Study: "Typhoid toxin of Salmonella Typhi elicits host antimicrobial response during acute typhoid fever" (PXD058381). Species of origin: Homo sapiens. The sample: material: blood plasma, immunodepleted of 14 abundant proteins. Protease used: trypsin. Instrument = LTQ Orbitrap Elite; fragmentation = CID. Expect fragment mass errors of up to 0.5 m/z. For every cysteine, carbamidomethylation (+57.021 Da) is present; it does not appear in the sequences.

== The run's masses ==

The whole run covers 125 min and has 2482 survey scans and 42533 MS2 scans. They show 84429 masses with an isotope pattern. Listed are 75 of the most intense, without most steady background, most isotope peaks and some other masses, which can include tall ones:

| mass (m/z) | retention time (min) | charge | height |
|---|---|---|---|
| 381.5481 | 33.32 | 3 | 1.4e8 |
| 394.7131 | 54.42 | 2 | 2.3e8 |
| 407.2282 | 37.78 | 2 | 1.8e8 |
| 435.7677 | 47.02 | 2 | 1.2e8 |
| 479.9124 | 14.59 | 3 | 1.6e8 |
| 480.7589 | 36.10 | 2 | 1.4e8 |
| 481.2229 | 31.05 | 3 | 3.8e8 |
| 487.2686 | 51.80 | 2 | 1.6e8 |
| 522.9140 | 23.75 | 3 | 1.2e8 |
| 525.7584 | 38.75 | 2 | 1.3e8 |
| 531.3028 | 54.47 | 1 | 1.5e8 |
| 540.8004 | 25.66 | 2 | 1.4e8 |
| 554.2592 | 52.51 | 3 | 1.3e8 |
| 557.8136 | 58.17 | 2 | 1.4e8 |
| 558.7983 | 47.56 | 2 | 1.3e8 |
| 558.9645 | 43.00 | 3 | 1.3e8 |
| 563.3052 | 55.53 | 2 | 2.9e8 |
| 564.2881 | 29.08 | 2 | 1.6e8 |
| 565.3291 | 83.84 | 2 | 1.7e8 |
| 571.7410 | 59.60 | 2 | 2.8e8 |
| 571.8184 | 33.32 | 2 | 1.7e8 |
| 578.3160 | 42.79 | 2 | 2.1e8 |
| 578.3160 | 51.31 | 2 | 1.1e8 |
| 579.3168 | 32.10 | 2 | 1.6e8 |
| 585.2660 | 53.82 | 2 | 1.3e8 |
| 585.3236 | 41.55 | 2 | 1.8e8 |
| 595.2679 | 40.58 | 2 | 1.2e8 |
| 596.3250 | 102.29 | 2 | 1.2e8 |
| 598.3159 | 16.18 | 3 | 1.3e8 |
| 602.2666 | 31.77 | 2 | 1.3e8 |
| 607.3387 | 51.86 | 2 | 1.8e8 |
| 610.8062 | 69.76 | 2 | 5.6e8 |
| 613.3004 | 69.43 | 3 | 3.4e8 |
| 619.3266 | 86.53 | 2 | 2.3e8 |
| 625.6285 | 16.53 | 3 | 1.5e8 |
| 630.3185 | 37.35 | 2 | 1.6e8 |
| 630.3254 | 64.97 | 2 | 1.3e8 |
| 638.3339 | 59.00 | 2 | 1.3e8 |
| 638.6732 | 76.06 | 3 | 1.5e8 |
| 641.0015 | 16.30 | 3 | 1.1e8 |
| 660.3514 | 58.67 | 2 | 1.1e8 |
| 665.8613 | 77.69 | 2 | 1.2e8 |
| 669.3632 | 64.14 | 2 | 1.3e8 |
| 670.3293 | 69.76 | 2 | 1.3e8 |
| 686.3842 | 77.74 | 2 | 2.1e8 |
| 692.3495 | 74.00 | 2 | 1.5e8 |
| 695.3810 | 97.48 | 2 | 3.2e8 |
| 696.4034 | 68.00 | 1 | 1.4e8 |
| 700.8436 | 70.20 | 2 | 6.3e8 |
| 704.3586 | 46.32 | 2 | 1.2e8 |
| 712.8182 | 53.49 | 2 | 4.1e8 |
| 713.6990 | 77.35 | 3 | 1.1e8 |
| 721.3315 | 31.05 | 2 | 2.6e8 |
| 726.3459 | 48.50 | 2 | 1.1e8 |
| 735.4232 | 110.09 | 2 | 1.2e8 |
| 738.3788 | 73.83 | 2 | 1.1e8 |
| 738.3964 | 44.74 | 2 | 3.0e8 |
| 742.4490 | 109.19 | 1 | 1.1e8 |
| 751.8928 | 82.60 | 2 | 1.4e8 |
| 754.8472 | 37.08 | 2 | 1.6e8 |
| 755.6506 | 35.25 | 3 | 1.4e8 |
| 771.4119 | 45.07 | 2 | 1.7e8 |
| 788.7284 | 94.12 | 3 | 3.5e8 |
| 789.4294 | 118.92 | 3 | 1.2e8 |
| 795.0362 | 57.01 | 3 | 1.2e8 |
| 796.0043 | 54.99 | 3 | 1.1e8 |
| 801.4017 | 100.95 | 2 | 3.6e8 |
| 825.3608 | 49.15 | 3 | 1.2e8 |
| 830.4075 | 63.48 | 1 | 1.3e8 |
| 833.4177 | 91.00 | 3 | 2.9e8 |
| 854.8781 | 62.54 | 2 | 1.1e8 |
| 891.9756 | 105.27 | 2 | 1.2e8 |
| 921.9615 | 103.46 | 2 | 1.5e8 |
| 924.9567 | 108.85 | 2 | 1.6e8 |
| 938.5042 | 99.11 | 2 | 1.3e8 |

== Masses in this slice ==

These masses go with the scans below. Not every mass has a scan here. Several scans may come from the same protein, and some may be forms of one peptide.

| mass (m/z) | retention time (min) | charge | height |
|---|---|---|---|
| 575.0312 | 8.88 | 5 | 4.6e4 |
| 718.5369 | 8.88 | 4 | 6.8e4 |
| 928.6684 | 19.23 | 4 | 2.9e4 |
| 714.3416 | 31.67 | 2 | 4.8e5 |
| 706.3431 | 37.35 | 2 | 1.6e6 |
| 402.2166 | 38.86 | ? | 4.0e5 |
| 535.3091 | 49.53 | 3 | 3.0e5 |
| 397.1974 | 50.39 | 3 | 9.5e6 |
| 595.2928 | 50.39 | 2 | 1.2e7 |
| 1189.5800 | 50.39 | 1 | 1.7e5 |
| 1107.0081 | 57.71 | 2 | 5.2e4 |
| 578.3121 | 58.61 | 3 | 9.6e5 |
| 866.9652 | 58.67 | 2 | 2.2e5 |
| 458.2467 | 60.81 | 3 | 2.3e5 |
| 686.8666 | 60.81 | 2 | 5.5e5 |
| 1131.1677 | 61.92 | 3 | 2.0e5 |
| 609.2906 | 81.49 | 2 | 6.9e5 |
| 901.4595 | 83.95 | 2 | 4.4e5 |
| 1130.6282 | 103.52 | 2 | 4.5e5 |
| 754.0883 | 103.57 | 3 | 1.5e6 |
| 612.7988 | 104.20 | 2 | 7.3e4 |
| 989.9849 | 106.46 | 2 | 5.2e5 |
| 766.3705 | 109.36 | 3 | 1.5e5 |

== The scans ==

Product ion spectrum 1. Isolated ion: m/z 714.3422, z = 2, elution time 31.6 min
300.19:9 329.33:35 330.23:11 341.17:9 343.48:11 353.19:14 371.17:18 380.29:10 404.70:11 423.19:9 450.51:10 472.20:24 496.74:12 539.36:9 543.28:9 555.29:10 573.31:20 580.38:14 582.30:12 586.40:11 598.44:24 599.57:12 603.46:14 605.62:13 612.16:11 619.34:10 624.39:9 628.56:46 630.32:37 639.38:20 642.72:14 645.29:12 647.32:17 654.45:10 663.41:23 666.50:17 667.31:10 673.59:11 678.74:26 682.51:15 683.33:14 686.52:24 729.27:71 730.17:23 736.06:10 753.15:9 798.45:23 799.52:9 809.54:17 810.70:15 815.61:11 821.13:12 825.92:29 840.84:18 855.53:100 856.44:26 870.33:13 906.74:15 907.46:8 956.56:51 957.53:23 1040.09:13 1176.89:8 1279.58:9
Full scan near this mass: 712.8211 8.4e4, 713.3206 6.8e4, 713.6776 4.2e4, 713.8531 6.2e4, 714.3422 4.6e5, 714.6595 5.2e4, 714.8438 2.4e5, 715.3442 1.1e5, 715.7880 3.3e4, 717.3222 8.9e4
Best hit: GDIGETGVP(ox)GAEGPR - 75%
From: Adiponectin (ADIPOQ, Q15848), if the peptide is right
Peaks accounted for: 329.33 (y3), 472.20 (b5), 543.28 (y11++), 555.29 (b6-H2O), 573.31 (b6), 586.40 (y6), 628.56 (y13++), 630.32 (b7), 729.27 (b8), 730.17 (b8 isotope), 798.45 (y8), 799.52 (y8 isotope), 855.53 (y9), 856.44 (y9 isotope), 956.56 (y10), 957.53 (y10 isotope)

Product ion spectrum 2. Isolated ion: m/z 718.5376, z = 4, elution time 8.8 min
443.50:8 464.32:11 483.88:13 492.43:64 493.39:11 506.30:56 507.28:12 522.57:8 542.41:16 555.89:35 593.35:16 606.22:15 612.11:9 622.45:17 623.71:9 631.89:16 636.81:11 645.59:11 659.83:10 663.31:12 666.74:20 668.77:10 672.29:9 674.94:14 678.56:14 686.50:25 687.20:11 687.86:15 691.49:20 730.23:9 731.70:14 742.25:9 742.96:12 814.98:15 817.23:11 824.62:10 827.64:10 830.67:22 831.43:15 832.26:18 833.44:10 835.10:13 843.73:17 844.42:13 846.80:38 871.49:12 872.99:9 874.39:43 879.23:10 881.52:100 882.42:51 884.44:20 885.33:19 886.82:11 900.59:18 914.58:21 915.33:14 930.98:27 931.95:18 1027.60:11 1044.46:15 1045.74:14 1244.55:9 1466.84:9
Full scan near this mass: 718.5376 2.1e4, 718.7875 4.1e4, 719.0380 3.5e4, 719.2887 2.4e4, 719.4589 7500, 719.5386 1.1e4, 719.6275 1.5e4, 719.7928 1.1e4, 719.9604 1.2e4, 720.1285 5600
Best hit: RCECGPGGHVTCQEGAACGPHEECR - 99%
From: IgGFc-binding protein (FCGBP, Q9Y6R7)
Peaks accounted for: 464.32 (y3), 506.30 (b9++), 555.89 (b10++), 593.35 (y4), 606.22 (b4), 622.45 (y11++), 663.31 (b5), 686.50 (b12++), 687.20 (y12++), 730.23 (y5), 814.98 (b14++), 817.23 (b7), 843.73 (b15++), 874.39 (b8), 879.23 (b16++), 881.52 (y15++), 884.44 (y7), 914.58 (b17++), 930.98 (y16++), 1044.46 (y8)

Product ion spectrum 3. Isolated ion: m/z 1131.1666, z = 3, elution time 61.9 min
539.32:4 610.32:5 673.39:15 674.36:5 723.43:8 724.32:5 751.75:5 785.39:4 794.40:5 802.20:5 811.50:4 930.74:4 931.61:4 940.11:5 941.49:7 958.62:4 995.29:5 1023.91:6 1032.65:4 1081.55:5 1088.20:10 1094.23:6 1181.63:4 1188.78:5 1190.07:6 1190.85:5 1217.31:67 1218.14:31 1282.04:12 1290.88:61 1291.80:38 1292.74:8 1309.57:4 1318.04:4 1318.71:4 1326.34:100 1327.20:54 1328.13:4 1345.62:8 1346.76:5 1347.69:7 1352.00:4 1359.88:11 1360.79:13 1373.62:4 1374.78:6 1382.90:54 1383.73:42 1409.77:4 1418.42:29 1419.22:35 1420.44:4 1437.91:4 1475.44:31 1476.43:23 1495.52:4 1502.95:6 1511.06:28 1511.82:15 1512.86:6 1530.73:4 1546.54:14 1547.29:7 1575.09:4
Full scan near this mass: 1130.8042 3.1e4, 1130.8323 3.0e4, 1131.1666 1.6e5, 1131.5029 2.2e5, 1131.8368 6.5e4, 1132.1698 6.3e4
Best hit: GGGQAANALAFGNSWQEETRPGCGATEPGDCPK selected as M+1 - 45%; or GGGQAANALAFGNSWQ(deam)EETRPGCGATEPGDCPK - 30%
From: IgGFc-binding protein (FCGBP, Q9Y6R7), if the peptide is right
Fragments explained for the first candidate: 610.32 (b8-NH3), 673.39 (y6), 674.36 (y6 isotope), 723.43 (b9-NH3), 785.39 (y7-NH3), 794.40 (b10-NH3), 811.50 (b10), 941.49 (b11-NH3), 958.62 (b11), 1088.20 (y19++), 1217.31 (y22++), 1282.04 (y23-NH3++ or y23-H2O++), 1290.88 (y23++), 1326.34 (y24++), 1345.62 (y13), 1346.76 (y13 isotope), 1359.88 (b27++), 1382.90 (y25++), 1418.42 (y26++), 1475.44 (y27++), 1511.06 (y28++), 1530.73 (b16), 1546.54 (y29++)

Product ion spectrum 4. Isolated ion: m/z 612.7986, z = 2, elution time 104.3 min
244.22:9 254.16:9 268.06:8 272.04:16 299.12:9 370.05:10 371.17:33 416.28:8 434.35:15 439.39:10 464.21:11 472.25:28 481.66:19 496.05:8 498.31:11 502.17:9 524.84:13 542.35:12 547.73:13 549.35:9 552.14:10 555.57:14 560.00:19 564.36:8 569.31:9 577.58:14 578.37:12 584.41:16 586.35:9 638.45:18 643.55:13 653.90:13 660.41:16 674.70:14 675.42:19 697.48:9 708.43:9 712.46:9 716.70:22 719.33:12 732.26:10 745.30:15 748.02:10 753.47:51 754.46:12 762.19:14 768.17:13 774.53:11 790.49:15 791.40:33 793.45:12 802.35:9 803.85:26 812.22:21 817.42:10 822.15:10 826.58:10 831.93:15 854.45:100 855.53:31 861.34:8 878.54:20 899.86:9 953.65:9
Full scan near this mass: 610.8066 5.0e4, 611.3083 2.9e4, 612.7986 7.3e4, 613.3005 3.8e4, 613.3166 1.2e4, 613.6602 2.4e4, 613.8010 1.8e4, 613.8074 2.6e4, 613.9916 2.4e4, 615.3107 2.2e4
Best hit: (fo)-GWVTDGFSSLK - 85%
From: Apolipoprotein C-III (APOC3, P02656)
Peaks accounted for: 244.22 (a2), 254.16 (b2-H2O), 272.04 (b2), 371.17 (b3), 416.28 (y4-H2O), 434.35 (y4), 472.25 (b4), 564.36 (y5-NH3), 569.31 (b5-H2O), 638.45 (y6), 753.47 (y7), 754.46 (y7 isotope), 791.40 (b7), 854.45 (y8), 855.53 (y8 isotope), 953.65 (y9)

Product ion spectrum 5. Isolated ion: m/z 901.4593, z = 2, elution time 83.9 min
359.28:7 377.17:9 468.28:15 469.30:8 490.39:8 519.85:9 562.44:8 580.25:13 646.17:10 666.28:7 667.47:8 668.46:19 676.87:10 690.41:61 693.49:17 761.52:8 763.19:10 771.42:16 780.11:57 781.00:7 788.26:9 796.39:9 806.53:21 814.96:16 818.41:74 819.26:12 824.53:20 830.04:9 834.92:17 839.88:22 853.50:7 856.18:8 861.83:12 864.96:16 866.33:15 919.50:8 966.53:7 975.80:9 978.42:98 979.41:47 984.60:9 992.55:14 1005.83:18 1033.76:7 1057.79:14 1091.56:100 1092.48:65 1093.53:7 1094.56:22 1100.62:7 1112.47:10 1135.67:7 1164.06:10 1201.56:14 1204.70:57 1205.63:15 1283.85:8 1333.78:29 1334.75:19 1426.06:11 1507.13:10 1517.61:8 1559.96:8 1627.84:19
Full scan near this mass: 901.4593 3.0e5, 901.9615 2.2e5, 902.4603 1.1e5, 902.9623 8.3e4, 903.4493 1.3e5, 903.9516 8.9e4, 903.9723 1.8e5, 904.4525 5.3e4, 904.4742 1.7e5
Best hit: (fo)-KSPQELLCGASLISDR - 75%; or K(fo)SPQELLCGASLISDR - 10%
Same sequence; the site is what is uncertain.
From: Prothrombin (F2, P00734)
Fragments explained for the first candidate: 359.28 (y3-H2O), 377.17 (y3), 469.30 (b4), 490.39 (y4), 580.25 (b5-H2O), 667.47 (y12++), 690.41 (y6), 693.49 (b6-H2O), 761.52 (y7), 780.11 (y14++), 806.53 (b7-H2O), 818.41 (y8), 819.26 (y8 isotope), 824.53 (b7), 966.53 (b8-H2O), 978.42 (y9), 979.41 (y9 isotope), 984.60 (b8), 1091.56 (y10), 1092.48 (y10 isotope), 1094.56 (b10-H2O), 1112.47 (b10), 1204.70 (y11), 1205.63 (y11 isotope), 1333.78 (y12), 1334.75 (y12 isotope), 1627.84 (b15)

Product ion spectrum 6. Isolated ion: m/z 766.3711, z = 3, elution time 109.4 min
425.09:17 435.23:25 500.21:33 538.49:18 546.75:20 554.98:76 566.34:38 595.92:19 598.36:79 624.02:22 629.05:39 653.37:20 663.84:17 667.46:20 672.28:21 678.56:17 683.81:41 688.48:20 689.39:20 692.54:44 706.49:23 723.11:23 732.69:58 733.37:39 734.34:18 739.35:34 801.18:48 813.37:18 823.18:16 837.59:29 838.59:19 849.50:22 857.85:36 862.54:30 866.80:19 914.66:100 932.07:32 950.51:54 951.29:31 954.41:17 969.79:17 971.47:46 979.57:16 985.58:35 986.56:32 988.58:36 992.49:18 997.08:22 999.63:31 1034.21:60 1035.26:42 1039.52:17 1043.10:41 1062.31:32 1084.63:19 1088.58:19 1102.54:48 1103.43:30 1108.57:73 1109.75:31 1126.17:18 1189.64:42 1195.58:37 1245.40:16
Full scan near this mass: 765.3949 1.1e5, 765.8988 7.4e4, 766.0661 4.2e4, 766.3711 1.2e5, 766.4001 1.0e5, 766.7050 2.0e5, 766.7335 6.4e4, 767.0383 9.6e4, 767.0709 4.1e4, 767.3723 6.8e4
Best hit: IVEGSDAEIGMSPW(diox)QVMLFR - 35%
From: Prothrombin (F2, P00734), if the peptide is right
Peaks accounted for: 435.23 (y3), 554.98 (y8++), 566.34 (y4), 598.36 (y9++), 663.84 (y10++), 672.28 (b7), 692.54 (y11++), 813.37 (y13++), 932.07 (b17++), 971.47 (b10), 979.57 (b18-H2O++), 988.58 (b18++), 1043.10 (y18++), 1062.31 (b19++), 1102.54 (b11), 1103.43 (b11 isotope), 1108.57 (y8), 1109.75 (y8 isotope), 1189.64 (b12), 1195.58 (y9)

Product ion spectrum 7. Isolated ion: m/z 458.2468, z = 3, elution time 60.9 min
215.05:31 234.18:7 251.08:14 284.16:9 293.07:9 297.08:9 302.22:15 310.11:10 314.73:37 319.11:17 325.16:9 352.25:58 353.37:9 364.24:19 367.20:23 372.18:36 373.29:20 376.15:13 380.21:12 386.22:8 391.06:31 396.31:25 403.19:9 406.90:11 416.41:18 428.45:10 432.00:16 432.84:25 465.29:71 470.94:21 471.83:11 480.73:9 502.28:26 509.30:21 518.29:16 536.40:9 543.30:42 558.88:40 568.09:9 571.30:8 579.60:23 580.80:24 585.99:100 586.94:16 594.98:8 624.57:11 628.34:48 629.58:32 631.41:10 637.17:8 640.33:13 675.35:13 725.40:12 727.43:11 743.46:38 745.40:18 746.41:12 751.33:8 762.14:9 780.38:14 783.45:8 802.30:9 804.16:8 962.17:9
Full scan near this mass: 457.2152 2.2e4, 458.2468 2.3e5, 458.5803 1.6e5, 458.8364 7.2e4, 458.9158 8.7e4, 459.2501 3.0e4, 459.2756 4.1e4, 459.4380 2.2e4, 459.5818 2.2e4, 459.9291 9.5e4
Best hit: KPVAFSDYIHPV - 99%
From: Prothrombin (F2, P00734)
Peaks accounted for: 215.05 (y2), 314.73 (y5++), 325.16 (b3), 352.25 (y3), 353.37 (y3 isotope), 364.24 (b7-H2O++), 372.18 (y6++), 396.31 (b4), 465.29 (y4), 502.28 (b9-H2O++), 543.30 (b5), 628.34 (y5), 727.43 (b7-H2O), 743.46 (y6), 745.40 (b7)

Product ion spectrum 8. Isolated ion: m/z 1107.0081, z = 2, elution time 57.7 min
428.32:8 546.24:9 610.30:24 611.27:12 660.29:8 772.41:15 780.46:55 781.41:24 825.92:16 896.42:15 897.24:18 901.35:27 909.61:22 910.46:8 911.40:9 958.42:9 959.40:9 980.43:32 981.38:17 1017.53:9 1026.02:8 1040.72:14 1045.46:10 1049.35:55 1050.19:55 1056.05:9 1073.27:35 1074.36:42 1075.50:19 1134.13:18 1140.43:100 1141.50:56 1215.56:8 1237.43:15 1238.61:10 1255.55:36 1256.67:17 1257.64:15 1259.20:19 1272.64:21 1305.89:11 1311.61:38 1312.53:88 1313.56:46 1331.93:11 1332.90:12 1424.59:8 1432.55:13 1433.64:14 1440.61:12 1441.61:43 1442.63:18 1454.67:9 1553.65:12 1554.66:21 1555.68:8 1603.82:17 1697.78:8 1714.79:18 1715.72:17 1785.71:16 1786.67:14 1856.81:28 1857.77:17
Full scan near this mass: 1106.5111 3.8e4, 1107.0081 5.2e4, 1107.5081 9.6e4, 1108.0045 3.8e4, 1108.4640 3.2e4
Best hit: DKLAACLEGN(deam)CAEGLGTNYR - 85%
From: Prothrombin (F2, P00734)
Peaks accounted for: 428.32 (b4), 610.30 (y5), 611.27 (y5 isotope), 772.41 (b7), 780.46 (y7), 781.41 (y7 isotope), 901.35 (b8), 909.61 (y8), 910.46 (y8 isotope), 958.42 (b9), 980.43 (y9), 981.38 (y9 isotope), 1049.35 (y19++), 1073.27 (b10), 1140.43 (y10), 1141.50 (y10 isotope), 1215.56 (b11-H2O), 1237.43 (y11-H2O), 1238.61 (y11-H2O isotope), 1255.55 (y11), 1256.67 (y11 isotope), 1312.53 (y12), 1313.56 (y12 isotope), 1424.59 (y13-NH3), 1433.64 (b13), 1441.61 (y13), 1442.63 (y13 isotope), 1554.66 (y14), 1555.68 (y14 isotope), 1603.82 (b15), 1697.78 (y15-NH3), 1714.79 (y15), 1715.72 (y15 isotope), 1785.71 (y16), 1786.67 (y16 isotope), 1856.81 (y17)

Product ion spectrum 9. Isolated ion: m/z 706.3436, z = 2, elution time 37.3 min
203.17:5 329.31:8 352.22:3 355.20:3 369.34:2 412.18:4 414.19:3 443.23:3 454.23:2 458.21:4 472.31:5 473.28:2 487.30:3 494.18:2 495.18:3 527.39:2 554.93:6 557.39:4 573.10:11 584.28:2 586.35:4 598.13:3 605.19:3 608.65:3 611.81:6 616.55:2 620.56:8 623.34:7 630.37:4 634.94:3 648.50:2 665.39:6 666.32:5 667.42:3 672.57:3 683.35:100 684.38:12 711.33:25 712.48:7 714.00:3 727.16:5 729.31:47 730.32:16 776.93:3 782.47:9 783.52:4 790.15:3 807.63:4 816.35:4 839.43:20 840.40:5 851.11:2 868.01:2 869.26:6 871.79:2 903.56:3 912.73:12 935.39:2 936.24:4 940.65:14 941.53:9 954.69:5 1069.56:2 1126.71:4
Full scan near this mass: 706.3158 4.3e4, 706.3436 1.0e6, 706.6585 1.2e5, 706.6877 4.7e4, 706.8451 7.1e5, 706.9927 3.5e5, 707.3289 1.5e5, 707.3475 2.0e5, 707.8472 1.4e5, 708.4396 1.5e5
Best hit: GDIGETGVPGAEGPR - 99%
From: Adiponectin (ADIPOQ, Q15848)
Peaks accounted for: 329.31 (y3), 454.23 (b5-H2O), 458.21 (y4), 472.31 (b5), 473.28 (b5 isotope), 573.10 (b6), 586.35 (y6), 620.56 (y13++), 630.37 (b7), 665.39 (y7-H2O), 683.35 (y7), 684.38 (y7 isotope), 711.33 (b8-H2O), 712.48 (b8-H2O isotope), 729.31 (b8), 730.32 (b8 isotope), 782.47 (y8), 783.52 (y8 isotope), 839.43 (y9), 840.40 (y9 isotope), 940.65 (y10), 941.53 (y10 isotope), 954.69 (b11), 1069.56 (y11), 1126.71 (y12)

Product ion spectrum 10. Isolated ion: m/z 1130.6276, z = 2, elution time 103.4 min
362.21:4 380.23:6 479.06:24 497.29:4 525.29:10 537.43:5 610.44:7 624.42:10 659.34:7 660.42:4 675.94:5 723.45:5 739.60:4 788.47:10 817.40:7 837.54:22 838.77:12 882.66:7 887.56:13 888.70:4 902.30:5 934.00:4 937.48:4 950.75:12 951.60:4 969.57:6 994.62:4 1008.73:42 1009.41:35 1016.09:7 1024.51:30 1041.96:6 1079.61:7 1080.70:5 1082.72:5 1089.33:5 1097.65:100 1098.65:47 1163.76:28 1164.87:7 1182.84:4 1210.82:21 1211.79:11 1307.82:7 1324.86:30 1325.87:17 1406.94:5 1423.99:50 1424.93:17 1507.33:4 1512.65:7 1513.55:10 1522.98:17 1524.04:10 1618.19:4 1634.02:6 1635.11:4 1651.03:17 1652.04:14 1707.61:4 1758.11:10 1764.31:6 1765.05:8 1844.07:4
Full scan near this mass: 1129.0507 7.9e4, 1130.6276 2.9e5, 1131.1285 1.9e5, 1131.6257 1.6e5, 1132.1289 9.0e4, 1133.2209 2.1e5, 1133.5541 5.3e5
Best hit: (fo)-GQPSVLQVVNLPIVERPVCK - 85%
From: Prothrombin (F2, P00734)
Peaks accounted for: 380.23 (b4-H2O), 497.29 (b5), 610.44 (b6), 659.34 (y5), 660.42 (y5 isotope), 788.47 (y6), 837.54 (b8), 882.66 (y15++), 887.56 (y7), 888.70 (y7 isotope), 1024.51 (y18++), 1097.65 (y9), 1098.65 (y9 isotope), 1163.76 (b11), 1164.87 (b11 isotope), 1210.82 (y10), 1211.79 (y10 isotope), 1307.82 (y11-NH3), 1324.86 (y11), 1325.87 (y11 isotope), 1406.94 (y12-NH3), 1423.99 (y12), 1424.93 (y12 isotope), 1522.98 (y13), 1524.04 (y13 isotope), 1634.02 (y14-NH3), 1635.11 (y14-NH3 isotope), 1651.03 (y14), 1652.04 (y14 isotope), 1758.11 (b16)

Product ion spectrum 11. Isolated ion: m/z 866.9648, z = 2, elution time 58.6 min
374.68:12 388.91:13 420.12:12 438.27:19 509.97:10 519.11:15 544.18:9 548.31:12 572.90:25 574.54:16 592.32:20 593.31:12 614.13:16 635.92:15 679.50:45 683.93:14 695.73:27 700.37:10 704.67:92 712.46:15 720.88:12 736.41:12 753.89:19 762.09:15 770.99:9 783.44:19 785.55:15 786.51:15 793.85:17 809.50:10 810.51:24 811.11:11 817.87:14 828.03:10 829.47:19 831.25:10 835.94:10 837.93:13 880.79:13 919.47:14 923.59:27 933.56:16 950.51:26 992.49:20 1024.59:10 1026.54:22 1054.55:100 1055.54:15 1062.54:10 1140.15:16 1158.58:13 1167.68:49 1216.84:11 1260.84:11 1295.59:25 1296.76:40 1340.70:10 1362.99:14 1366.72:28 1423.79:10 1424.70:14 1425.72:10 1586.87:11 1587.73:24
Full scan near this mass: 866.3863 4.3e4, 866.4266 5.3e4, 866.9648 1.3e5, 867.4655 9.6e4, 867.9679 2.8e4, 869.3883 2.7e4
Best hit: LPDRETAASLLQAGYK - 99%
From: Prothrombin (F2, P00734)
Peaks accounted for: 438.27 (y4), 548.31 (y5-H2O), 679.50 (y6), 704.67 (y13++), 712.46 (b6), 762.09 (y14++), 783.44 (b7), 810.51 (y15++), 933.56 (y9-NH3), 950.51 (y9), 1026.54 (a10), 1054.55 (b10), 1055.54 (b10 isotope), 1167.68 (b11), 1295.59 (b12), 1366.72 (b13), 1423.79 (b14), 1586.87 (b15)

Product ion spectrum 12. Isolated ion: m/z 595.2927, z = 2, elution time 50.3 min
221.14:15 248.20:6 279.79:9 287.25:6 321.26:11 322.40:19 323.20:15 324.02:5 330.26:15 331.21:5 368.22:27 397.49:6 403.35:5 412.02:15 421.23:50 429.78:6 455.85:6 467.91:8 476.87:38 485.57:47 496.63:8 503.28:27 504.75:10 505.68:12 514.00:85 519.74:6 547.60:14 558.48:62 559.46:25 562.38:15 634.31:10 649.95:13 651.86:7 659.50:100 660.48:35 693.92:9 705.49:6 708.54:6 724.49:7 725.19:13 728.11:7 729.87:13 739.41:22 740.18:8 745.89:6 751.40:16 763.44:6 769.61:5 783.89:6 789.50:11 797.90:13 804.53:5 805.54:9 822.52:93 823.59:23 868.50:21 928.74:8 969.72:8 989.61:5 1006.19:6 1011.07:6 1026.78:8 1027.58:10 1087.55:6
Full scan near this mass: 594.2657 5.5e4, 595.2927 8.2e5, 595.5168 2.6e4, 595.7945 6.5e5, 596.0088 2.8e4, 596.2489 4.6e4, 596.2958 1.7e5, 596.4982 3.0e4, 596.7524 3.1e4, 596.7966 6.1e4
Best hit: YGFYTHVFR - 99%
From: Prothrombin (F2, P00734)
Peaks accounted for: 221.14 (b2), 279.79 (y4++), 322.40 (y2), 330.26 (y5++), 368.22 (b3), 403.35 (y3-H2O), 412.02 (y6++), 421.23 (y3), 485.57 (y7++), 503.28 (a4), 514.00 (y8++), 558.48 (y4), 559.46 (y4 isotope), 659.50 (y5), 660.48 (y5 isotope), 751.40 (b6-H2O), 804.53 (y6-H2O), 805.54 (y6-NH3), 822.52 (y6), 823.59 (y6 isotope), 868.50 (b7), 969.72 (y7)

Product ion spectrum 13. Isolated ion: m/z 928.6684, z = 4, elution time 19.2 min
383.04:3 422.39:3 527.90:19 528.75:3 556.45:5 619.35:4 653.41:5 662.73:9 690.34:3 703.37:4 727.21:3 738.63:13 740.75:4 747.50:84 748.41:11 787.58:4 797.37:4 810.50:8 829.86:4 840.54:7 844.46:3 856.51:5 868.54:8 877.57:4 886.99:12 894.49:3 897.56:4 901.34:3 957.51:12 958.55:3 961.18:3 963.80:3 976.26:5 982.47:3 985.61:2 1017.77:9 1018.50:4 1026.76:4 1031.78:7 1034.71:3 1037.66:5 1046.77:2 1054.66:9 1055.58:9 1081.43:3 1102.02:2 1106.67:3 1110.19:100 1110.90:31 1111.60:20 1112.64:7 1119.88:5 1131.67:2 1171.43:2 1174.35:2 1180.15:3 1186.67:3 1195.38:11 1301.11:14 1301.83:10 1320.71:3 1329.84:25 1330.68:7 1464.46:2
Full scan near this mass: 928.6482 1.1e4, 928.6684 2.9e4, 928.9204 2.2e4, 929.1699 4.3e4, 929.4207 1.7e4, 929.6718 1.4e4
Best hit: VGDRGPAGPP(ox)GGP(ox)GDKGDP(ox)GEDGQP(ox)GPDGPP(ox)GPAGTTGQR - 35%
From: Collagen alpha-2(V) chain (COL5A2, P05997), if the peptide is right
Peaks accounted for: 527.90 (y11++), 556.45 (y12++), 619.35 (y6), 653.41 (b7), 662.73 (y14++), 690.34 (y7), 747.50 (y16++), 787.58 (y8), 810.50 (b18++), 844.46 (y9), 897.56 (y19++), 957.51 (y10), 958.55 (y10 isotope), 1017.77 (b22++), 1034.71 (b12), 1054.66 (y11), 1110.19 (b24++), 1111.60 (y12), 1112.64 (y12 isotope), 1195.38 (b26++), 1301.11 (b28++), 1329.84 (b29++)

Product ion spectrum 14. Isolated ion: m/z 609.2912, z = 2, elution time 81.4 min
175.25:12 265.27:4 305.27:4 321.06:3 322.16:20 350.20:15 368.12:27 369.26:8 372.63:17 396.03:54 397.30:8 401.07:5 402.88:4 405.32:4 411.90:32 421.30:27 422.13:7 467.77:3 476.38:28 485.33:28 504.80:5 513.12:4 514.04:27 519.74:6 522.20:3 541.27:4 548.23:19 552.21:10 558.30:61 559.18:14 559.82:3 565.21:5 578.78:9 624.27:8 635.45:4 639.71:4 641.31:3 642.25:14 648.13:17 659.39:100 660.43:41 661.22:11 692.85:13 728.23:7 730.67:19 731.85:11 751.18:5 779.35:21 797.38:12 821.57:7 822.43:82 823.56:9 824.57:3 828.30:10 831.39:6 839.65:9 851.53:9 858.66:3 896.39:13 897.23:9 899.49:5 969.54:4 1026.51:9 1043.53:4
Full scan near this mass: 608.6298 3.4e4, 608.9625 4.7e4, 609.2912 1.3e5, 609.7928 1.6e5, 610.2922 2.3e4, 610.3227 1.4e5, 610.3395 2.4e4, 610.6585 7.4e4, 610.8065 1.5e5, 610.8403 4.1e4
Relative to scan 12, the neutral mass is about 28.00 Da heavier. Shared peaks include that scan's y3, y4, y5, y6, y6++, y7, y7++ and y8++. Shifted by that mass: scan 12's b3 to 396.03, b7 to 896.39.
Best hit: (fo)-YGFYTHVFR - 90%
From: Prothrombin (F2, P00734)
Peaks accounted for: 175.25 (y1), 322.16 (y2), 368.12 (a3), 396.03 (b3), 411.90 (y6++), 421.30 (y3), 422.13 (y3 isotope), 476.38 (y7-H2O++), 485.33 (y7++), 504.80 (y8-H2O++), 514.04 (y8++), 558.30 (y4), 641.31 (y5-H2O), 642.25 (b5-H2O), 659.39 (y5), 660.43 (y5 isotope), 779.35 (b6-H2O), 797.38 (b6), 822.43 (y6), 823.56 (y6 isotope), 896.39 (b7), 897.23 (b7 isotope), 969.54 (y7), 1026.51 (y8), 1043.53 (b8)

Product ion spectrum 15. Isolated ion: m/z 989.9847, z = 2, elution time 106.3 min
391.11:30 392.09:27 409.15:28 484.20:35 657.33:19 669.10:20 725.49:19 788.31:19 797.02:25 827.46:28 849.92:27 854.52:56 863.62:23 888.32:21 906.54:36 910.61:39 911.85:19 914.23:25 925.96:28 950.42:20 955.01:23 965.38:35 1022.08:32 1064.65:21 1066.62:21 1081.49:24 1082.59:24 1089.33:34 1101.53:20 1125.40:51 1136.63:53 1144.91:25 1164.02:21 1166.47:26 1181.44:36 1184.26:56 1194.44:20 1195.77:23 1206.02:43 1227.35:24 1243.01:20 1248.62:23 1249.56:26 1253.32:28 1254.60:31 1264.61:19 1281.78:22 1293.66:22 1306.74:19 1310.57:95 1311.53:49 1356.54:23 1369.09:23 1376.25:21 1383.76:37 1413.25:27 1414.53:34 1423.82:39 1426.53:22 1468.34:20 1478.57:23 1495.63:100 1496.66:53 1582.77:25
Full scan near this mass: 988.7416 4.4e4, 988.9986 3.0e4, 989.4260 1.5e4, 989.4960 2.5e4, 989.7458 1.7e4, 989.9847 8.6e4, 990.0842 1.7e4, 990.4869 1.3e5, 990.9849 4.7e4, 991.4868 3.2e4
Best hit: ELT(-h2o)TEIDNNIEQISSYK - 50%; or E(-h2o)LTTEIDNNIEQISSYK - 20%; or ELTT(-h2o)EIDNNIEQISSYK - 10%
Same sequence; the site is what is uncertain.
From: Keratin, type I cytoskeletal 10 (KRT10, P13645) (or a close relative), a common contaminant
Fragments explained for the first candidate: 409.15 (b4-H2O), 484.20 (y4), 669.10 (b6), 725.49 (y6), 827.46 (y14++), 854.52 (y7), 950.42 (y8-NH3), 1081.49 (y9), 1125.40 (b10), 1195.77 (y10), 1254.60 (b11), 1310.57 (y11), 1311.53 (y11 isotope), 1423.82 (y12), 1478.57 (b13-NH3), 1495.63 (b13), 1496.66 (b13 isotope), 1582.77 (b14)

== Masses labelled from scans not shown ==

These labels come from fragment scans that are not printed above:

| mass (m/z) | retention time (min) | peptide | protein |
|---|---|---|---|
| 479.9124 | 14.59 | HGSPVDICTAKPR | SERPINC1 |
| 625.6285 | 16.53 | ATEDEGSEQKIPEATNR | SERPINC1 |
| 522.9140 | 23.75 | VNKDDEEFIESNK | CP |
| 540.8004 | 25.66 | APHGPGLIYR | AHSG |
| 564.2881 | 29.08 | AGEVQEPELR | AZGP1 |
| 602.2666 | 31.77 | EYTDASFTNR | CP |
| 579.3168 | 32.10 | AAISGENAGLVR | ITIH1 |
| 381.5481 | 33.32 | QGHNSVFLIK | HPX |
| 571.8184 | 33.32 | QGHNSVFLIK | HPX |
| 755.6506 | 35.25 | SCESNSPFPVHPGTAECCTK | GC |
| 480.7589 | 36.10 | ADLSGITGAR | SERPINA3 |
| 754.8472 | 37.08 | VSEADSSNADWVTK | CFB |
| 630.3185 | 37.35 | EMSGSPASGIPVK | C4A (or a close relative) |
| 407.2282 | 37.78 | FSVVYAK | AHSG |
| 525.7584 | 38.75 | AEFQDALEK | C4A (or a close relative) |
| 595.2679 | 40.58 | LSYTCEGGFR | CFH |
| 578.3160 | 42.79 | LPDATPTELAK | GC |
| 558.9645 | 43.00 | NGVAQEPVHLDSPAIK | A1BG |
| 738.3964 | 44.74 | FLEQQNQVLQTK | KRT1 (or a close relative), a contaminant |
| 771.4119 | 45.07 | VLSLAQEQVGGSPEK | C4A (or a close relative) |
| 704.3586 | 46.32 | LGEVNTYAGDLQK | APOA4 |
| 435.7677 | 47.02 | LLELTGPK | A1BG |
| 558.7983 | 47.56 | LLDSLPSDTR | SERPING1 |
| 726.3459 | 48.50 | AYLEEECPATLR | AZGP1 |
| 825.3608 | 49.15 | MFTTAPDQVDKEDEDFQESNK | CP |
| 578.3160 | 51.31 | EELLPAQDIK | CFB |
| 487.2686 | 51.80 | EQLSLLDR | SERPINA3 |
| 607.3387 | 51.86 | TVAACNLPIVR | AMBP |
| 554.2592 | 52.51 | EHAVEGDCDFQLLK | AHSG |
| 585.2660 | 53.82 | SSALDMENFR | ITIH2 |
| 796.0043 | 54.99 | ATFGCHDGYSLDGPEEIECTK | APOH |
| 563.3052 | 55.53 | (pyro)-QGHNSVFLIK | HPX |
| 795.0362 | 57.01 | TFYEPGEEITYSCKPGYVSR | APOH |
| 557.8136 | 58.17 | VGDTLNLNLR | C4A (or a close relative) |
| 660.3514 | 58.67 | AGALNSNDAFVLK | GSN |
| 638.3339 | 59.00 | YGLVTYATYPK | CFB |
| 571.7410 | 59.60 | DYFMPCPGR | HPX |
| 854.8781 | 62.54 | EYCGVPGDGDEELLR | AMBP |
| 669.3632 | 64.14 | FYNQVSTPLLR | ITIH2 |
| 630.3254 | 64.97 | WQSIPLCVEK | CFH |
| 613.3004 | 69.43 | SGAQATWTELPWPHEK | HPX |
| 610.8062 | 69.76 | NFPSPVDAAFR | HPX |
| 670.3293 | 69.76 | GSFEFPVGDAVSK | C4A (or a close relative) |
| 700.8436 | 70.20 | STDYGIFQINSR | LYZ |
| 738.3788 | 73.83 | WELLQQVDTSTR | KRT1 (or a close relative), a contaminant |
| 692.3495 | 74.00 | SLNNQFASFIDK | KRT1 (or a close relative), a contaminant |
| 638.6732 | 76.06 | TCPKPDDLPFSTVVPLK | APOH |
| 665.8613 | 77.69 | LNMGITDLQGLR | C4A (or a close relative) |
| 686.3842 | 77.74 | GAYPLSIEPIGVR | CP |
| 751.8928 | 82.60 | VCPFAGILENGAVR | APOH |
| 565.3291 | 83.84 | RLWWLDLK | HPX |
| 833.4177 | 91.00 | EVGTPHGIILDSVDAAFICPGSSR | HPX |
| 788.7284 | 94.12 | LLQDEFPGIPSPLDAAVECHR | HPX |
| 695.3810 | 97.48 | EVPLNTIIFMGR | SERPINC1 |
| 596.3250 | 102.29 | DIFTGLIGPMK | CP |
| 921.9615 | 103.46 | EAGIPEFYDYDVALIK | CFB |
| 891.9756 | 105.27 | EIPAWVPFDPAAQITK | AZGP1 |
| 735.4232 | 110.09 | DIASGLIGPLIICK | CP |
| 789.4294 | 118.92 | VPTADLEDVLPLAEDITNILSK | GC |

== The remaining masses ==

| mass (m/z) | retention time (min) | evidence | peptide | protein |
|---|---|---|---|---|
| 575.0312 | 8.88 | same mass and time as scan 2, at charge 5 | RCECGPGGHVTCQEGAACGPHEECR | FCGBP |
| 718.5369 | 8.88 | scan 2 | RCECGPGGHVTCQEGAACGPHEECR | FCGBP |
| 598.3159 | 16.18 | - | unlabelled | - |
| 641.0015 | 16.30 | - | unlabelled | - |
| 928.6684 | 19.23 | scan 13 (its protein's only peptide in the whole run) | VGDRGPAGPP(ox)GGP(ox)GDKGDP(ox)GEDGQP(ox)GPDGPP(ox)GPAGTTGQR (only a guess) | COL5A2, if the peptide is right (rests on one peptide) |
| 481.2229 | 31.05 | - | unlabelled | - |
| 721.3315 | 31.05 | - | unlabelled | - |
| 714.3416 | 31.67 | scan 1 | GDIGETGVP(ox)GAEGPR (uncertain) | ADIPOQ, if the peptide is right |
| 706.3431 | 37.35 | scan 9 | GDIGETGVPGAEGPR | ADIPOQ |
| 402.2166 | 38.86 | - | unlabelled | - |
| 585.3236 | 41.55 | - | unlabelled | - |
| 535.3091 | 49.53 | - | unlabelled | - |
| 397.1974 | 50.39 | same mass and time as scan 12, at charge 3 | YGFYTHVFR | F2 |
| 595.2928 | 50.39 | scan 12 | YGFYTHVFR | F2 |
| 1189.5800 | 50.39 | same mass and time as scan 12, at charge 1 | YGFYTHVFR | F2 |
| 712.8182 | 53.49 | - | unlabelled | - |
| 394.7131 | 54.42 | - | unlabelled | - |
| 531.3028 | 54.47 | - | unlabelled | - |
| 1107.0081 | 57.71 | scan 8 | DKLAACLEGN(deam)CAEGLGTNYR | F2 |
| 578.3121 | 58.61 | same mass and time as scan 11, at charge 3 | LPDRETAASLLQAGYK | F2 |
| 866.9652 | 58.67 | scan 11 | LPDRETAASLLQAGYK | F2 |
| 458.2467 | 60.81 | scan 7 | KPVAFSDYIHPV | F2 |
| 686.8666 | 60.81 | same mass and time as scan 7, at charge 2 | KPVAFSDYIHPV | F2 |
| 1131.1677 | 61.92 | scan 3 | GGGQAANALAFGNSWQEETRPGCGATEPGDCPK selected as M+1 (only a guess) | FCGBP, if the peptide is right |
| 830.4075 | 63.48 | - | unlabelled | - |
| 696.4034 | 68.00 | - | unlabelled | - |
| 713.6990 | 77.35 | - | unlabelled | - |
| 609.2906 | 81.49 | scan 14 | (fo)-YGFYTHVFR | F2 |
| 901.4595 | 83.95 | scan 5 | (fo)-KSPQELLCGASLISDR (site uncertain) | F2 |
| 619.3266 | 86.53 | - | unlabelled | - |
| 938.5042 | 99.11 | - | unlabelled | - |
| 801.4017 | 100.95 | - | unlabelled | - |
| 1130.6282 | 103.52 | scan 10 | (fo)-GQPSVLQVVNLPIVERPVCK | F2 |
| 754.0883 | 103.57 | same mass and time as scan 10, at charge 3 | (fo)-GQPSVLQVVNLPIVERPVCK | F2 |
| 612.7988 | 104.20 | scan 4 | (fo)-GWVTDGFSSLK | APOC3 |
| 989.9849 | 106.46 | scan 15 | ELT(-h2o)TEIDNNIEQISSYK (site uncertain) | KRT10 (or a close relative), a contaminant |
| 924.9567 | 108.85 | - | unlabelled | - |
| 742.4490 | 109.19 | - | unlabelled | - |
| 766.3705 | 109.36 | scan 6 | IVEGSDAEIGMSPW(diox)QVMLFR (only a guess) | F2, if the peptide is right |

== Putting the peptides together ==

- Scans 5, 7, 8, 10, 11, 12 and 14: 6 peptides of Prothrombin (F2, P00734). These scans cover residues 98-117, 384-399, 470-481, 483-498, 518-537 and 600-608 of its 622 residues. Scan 6 may belong here too.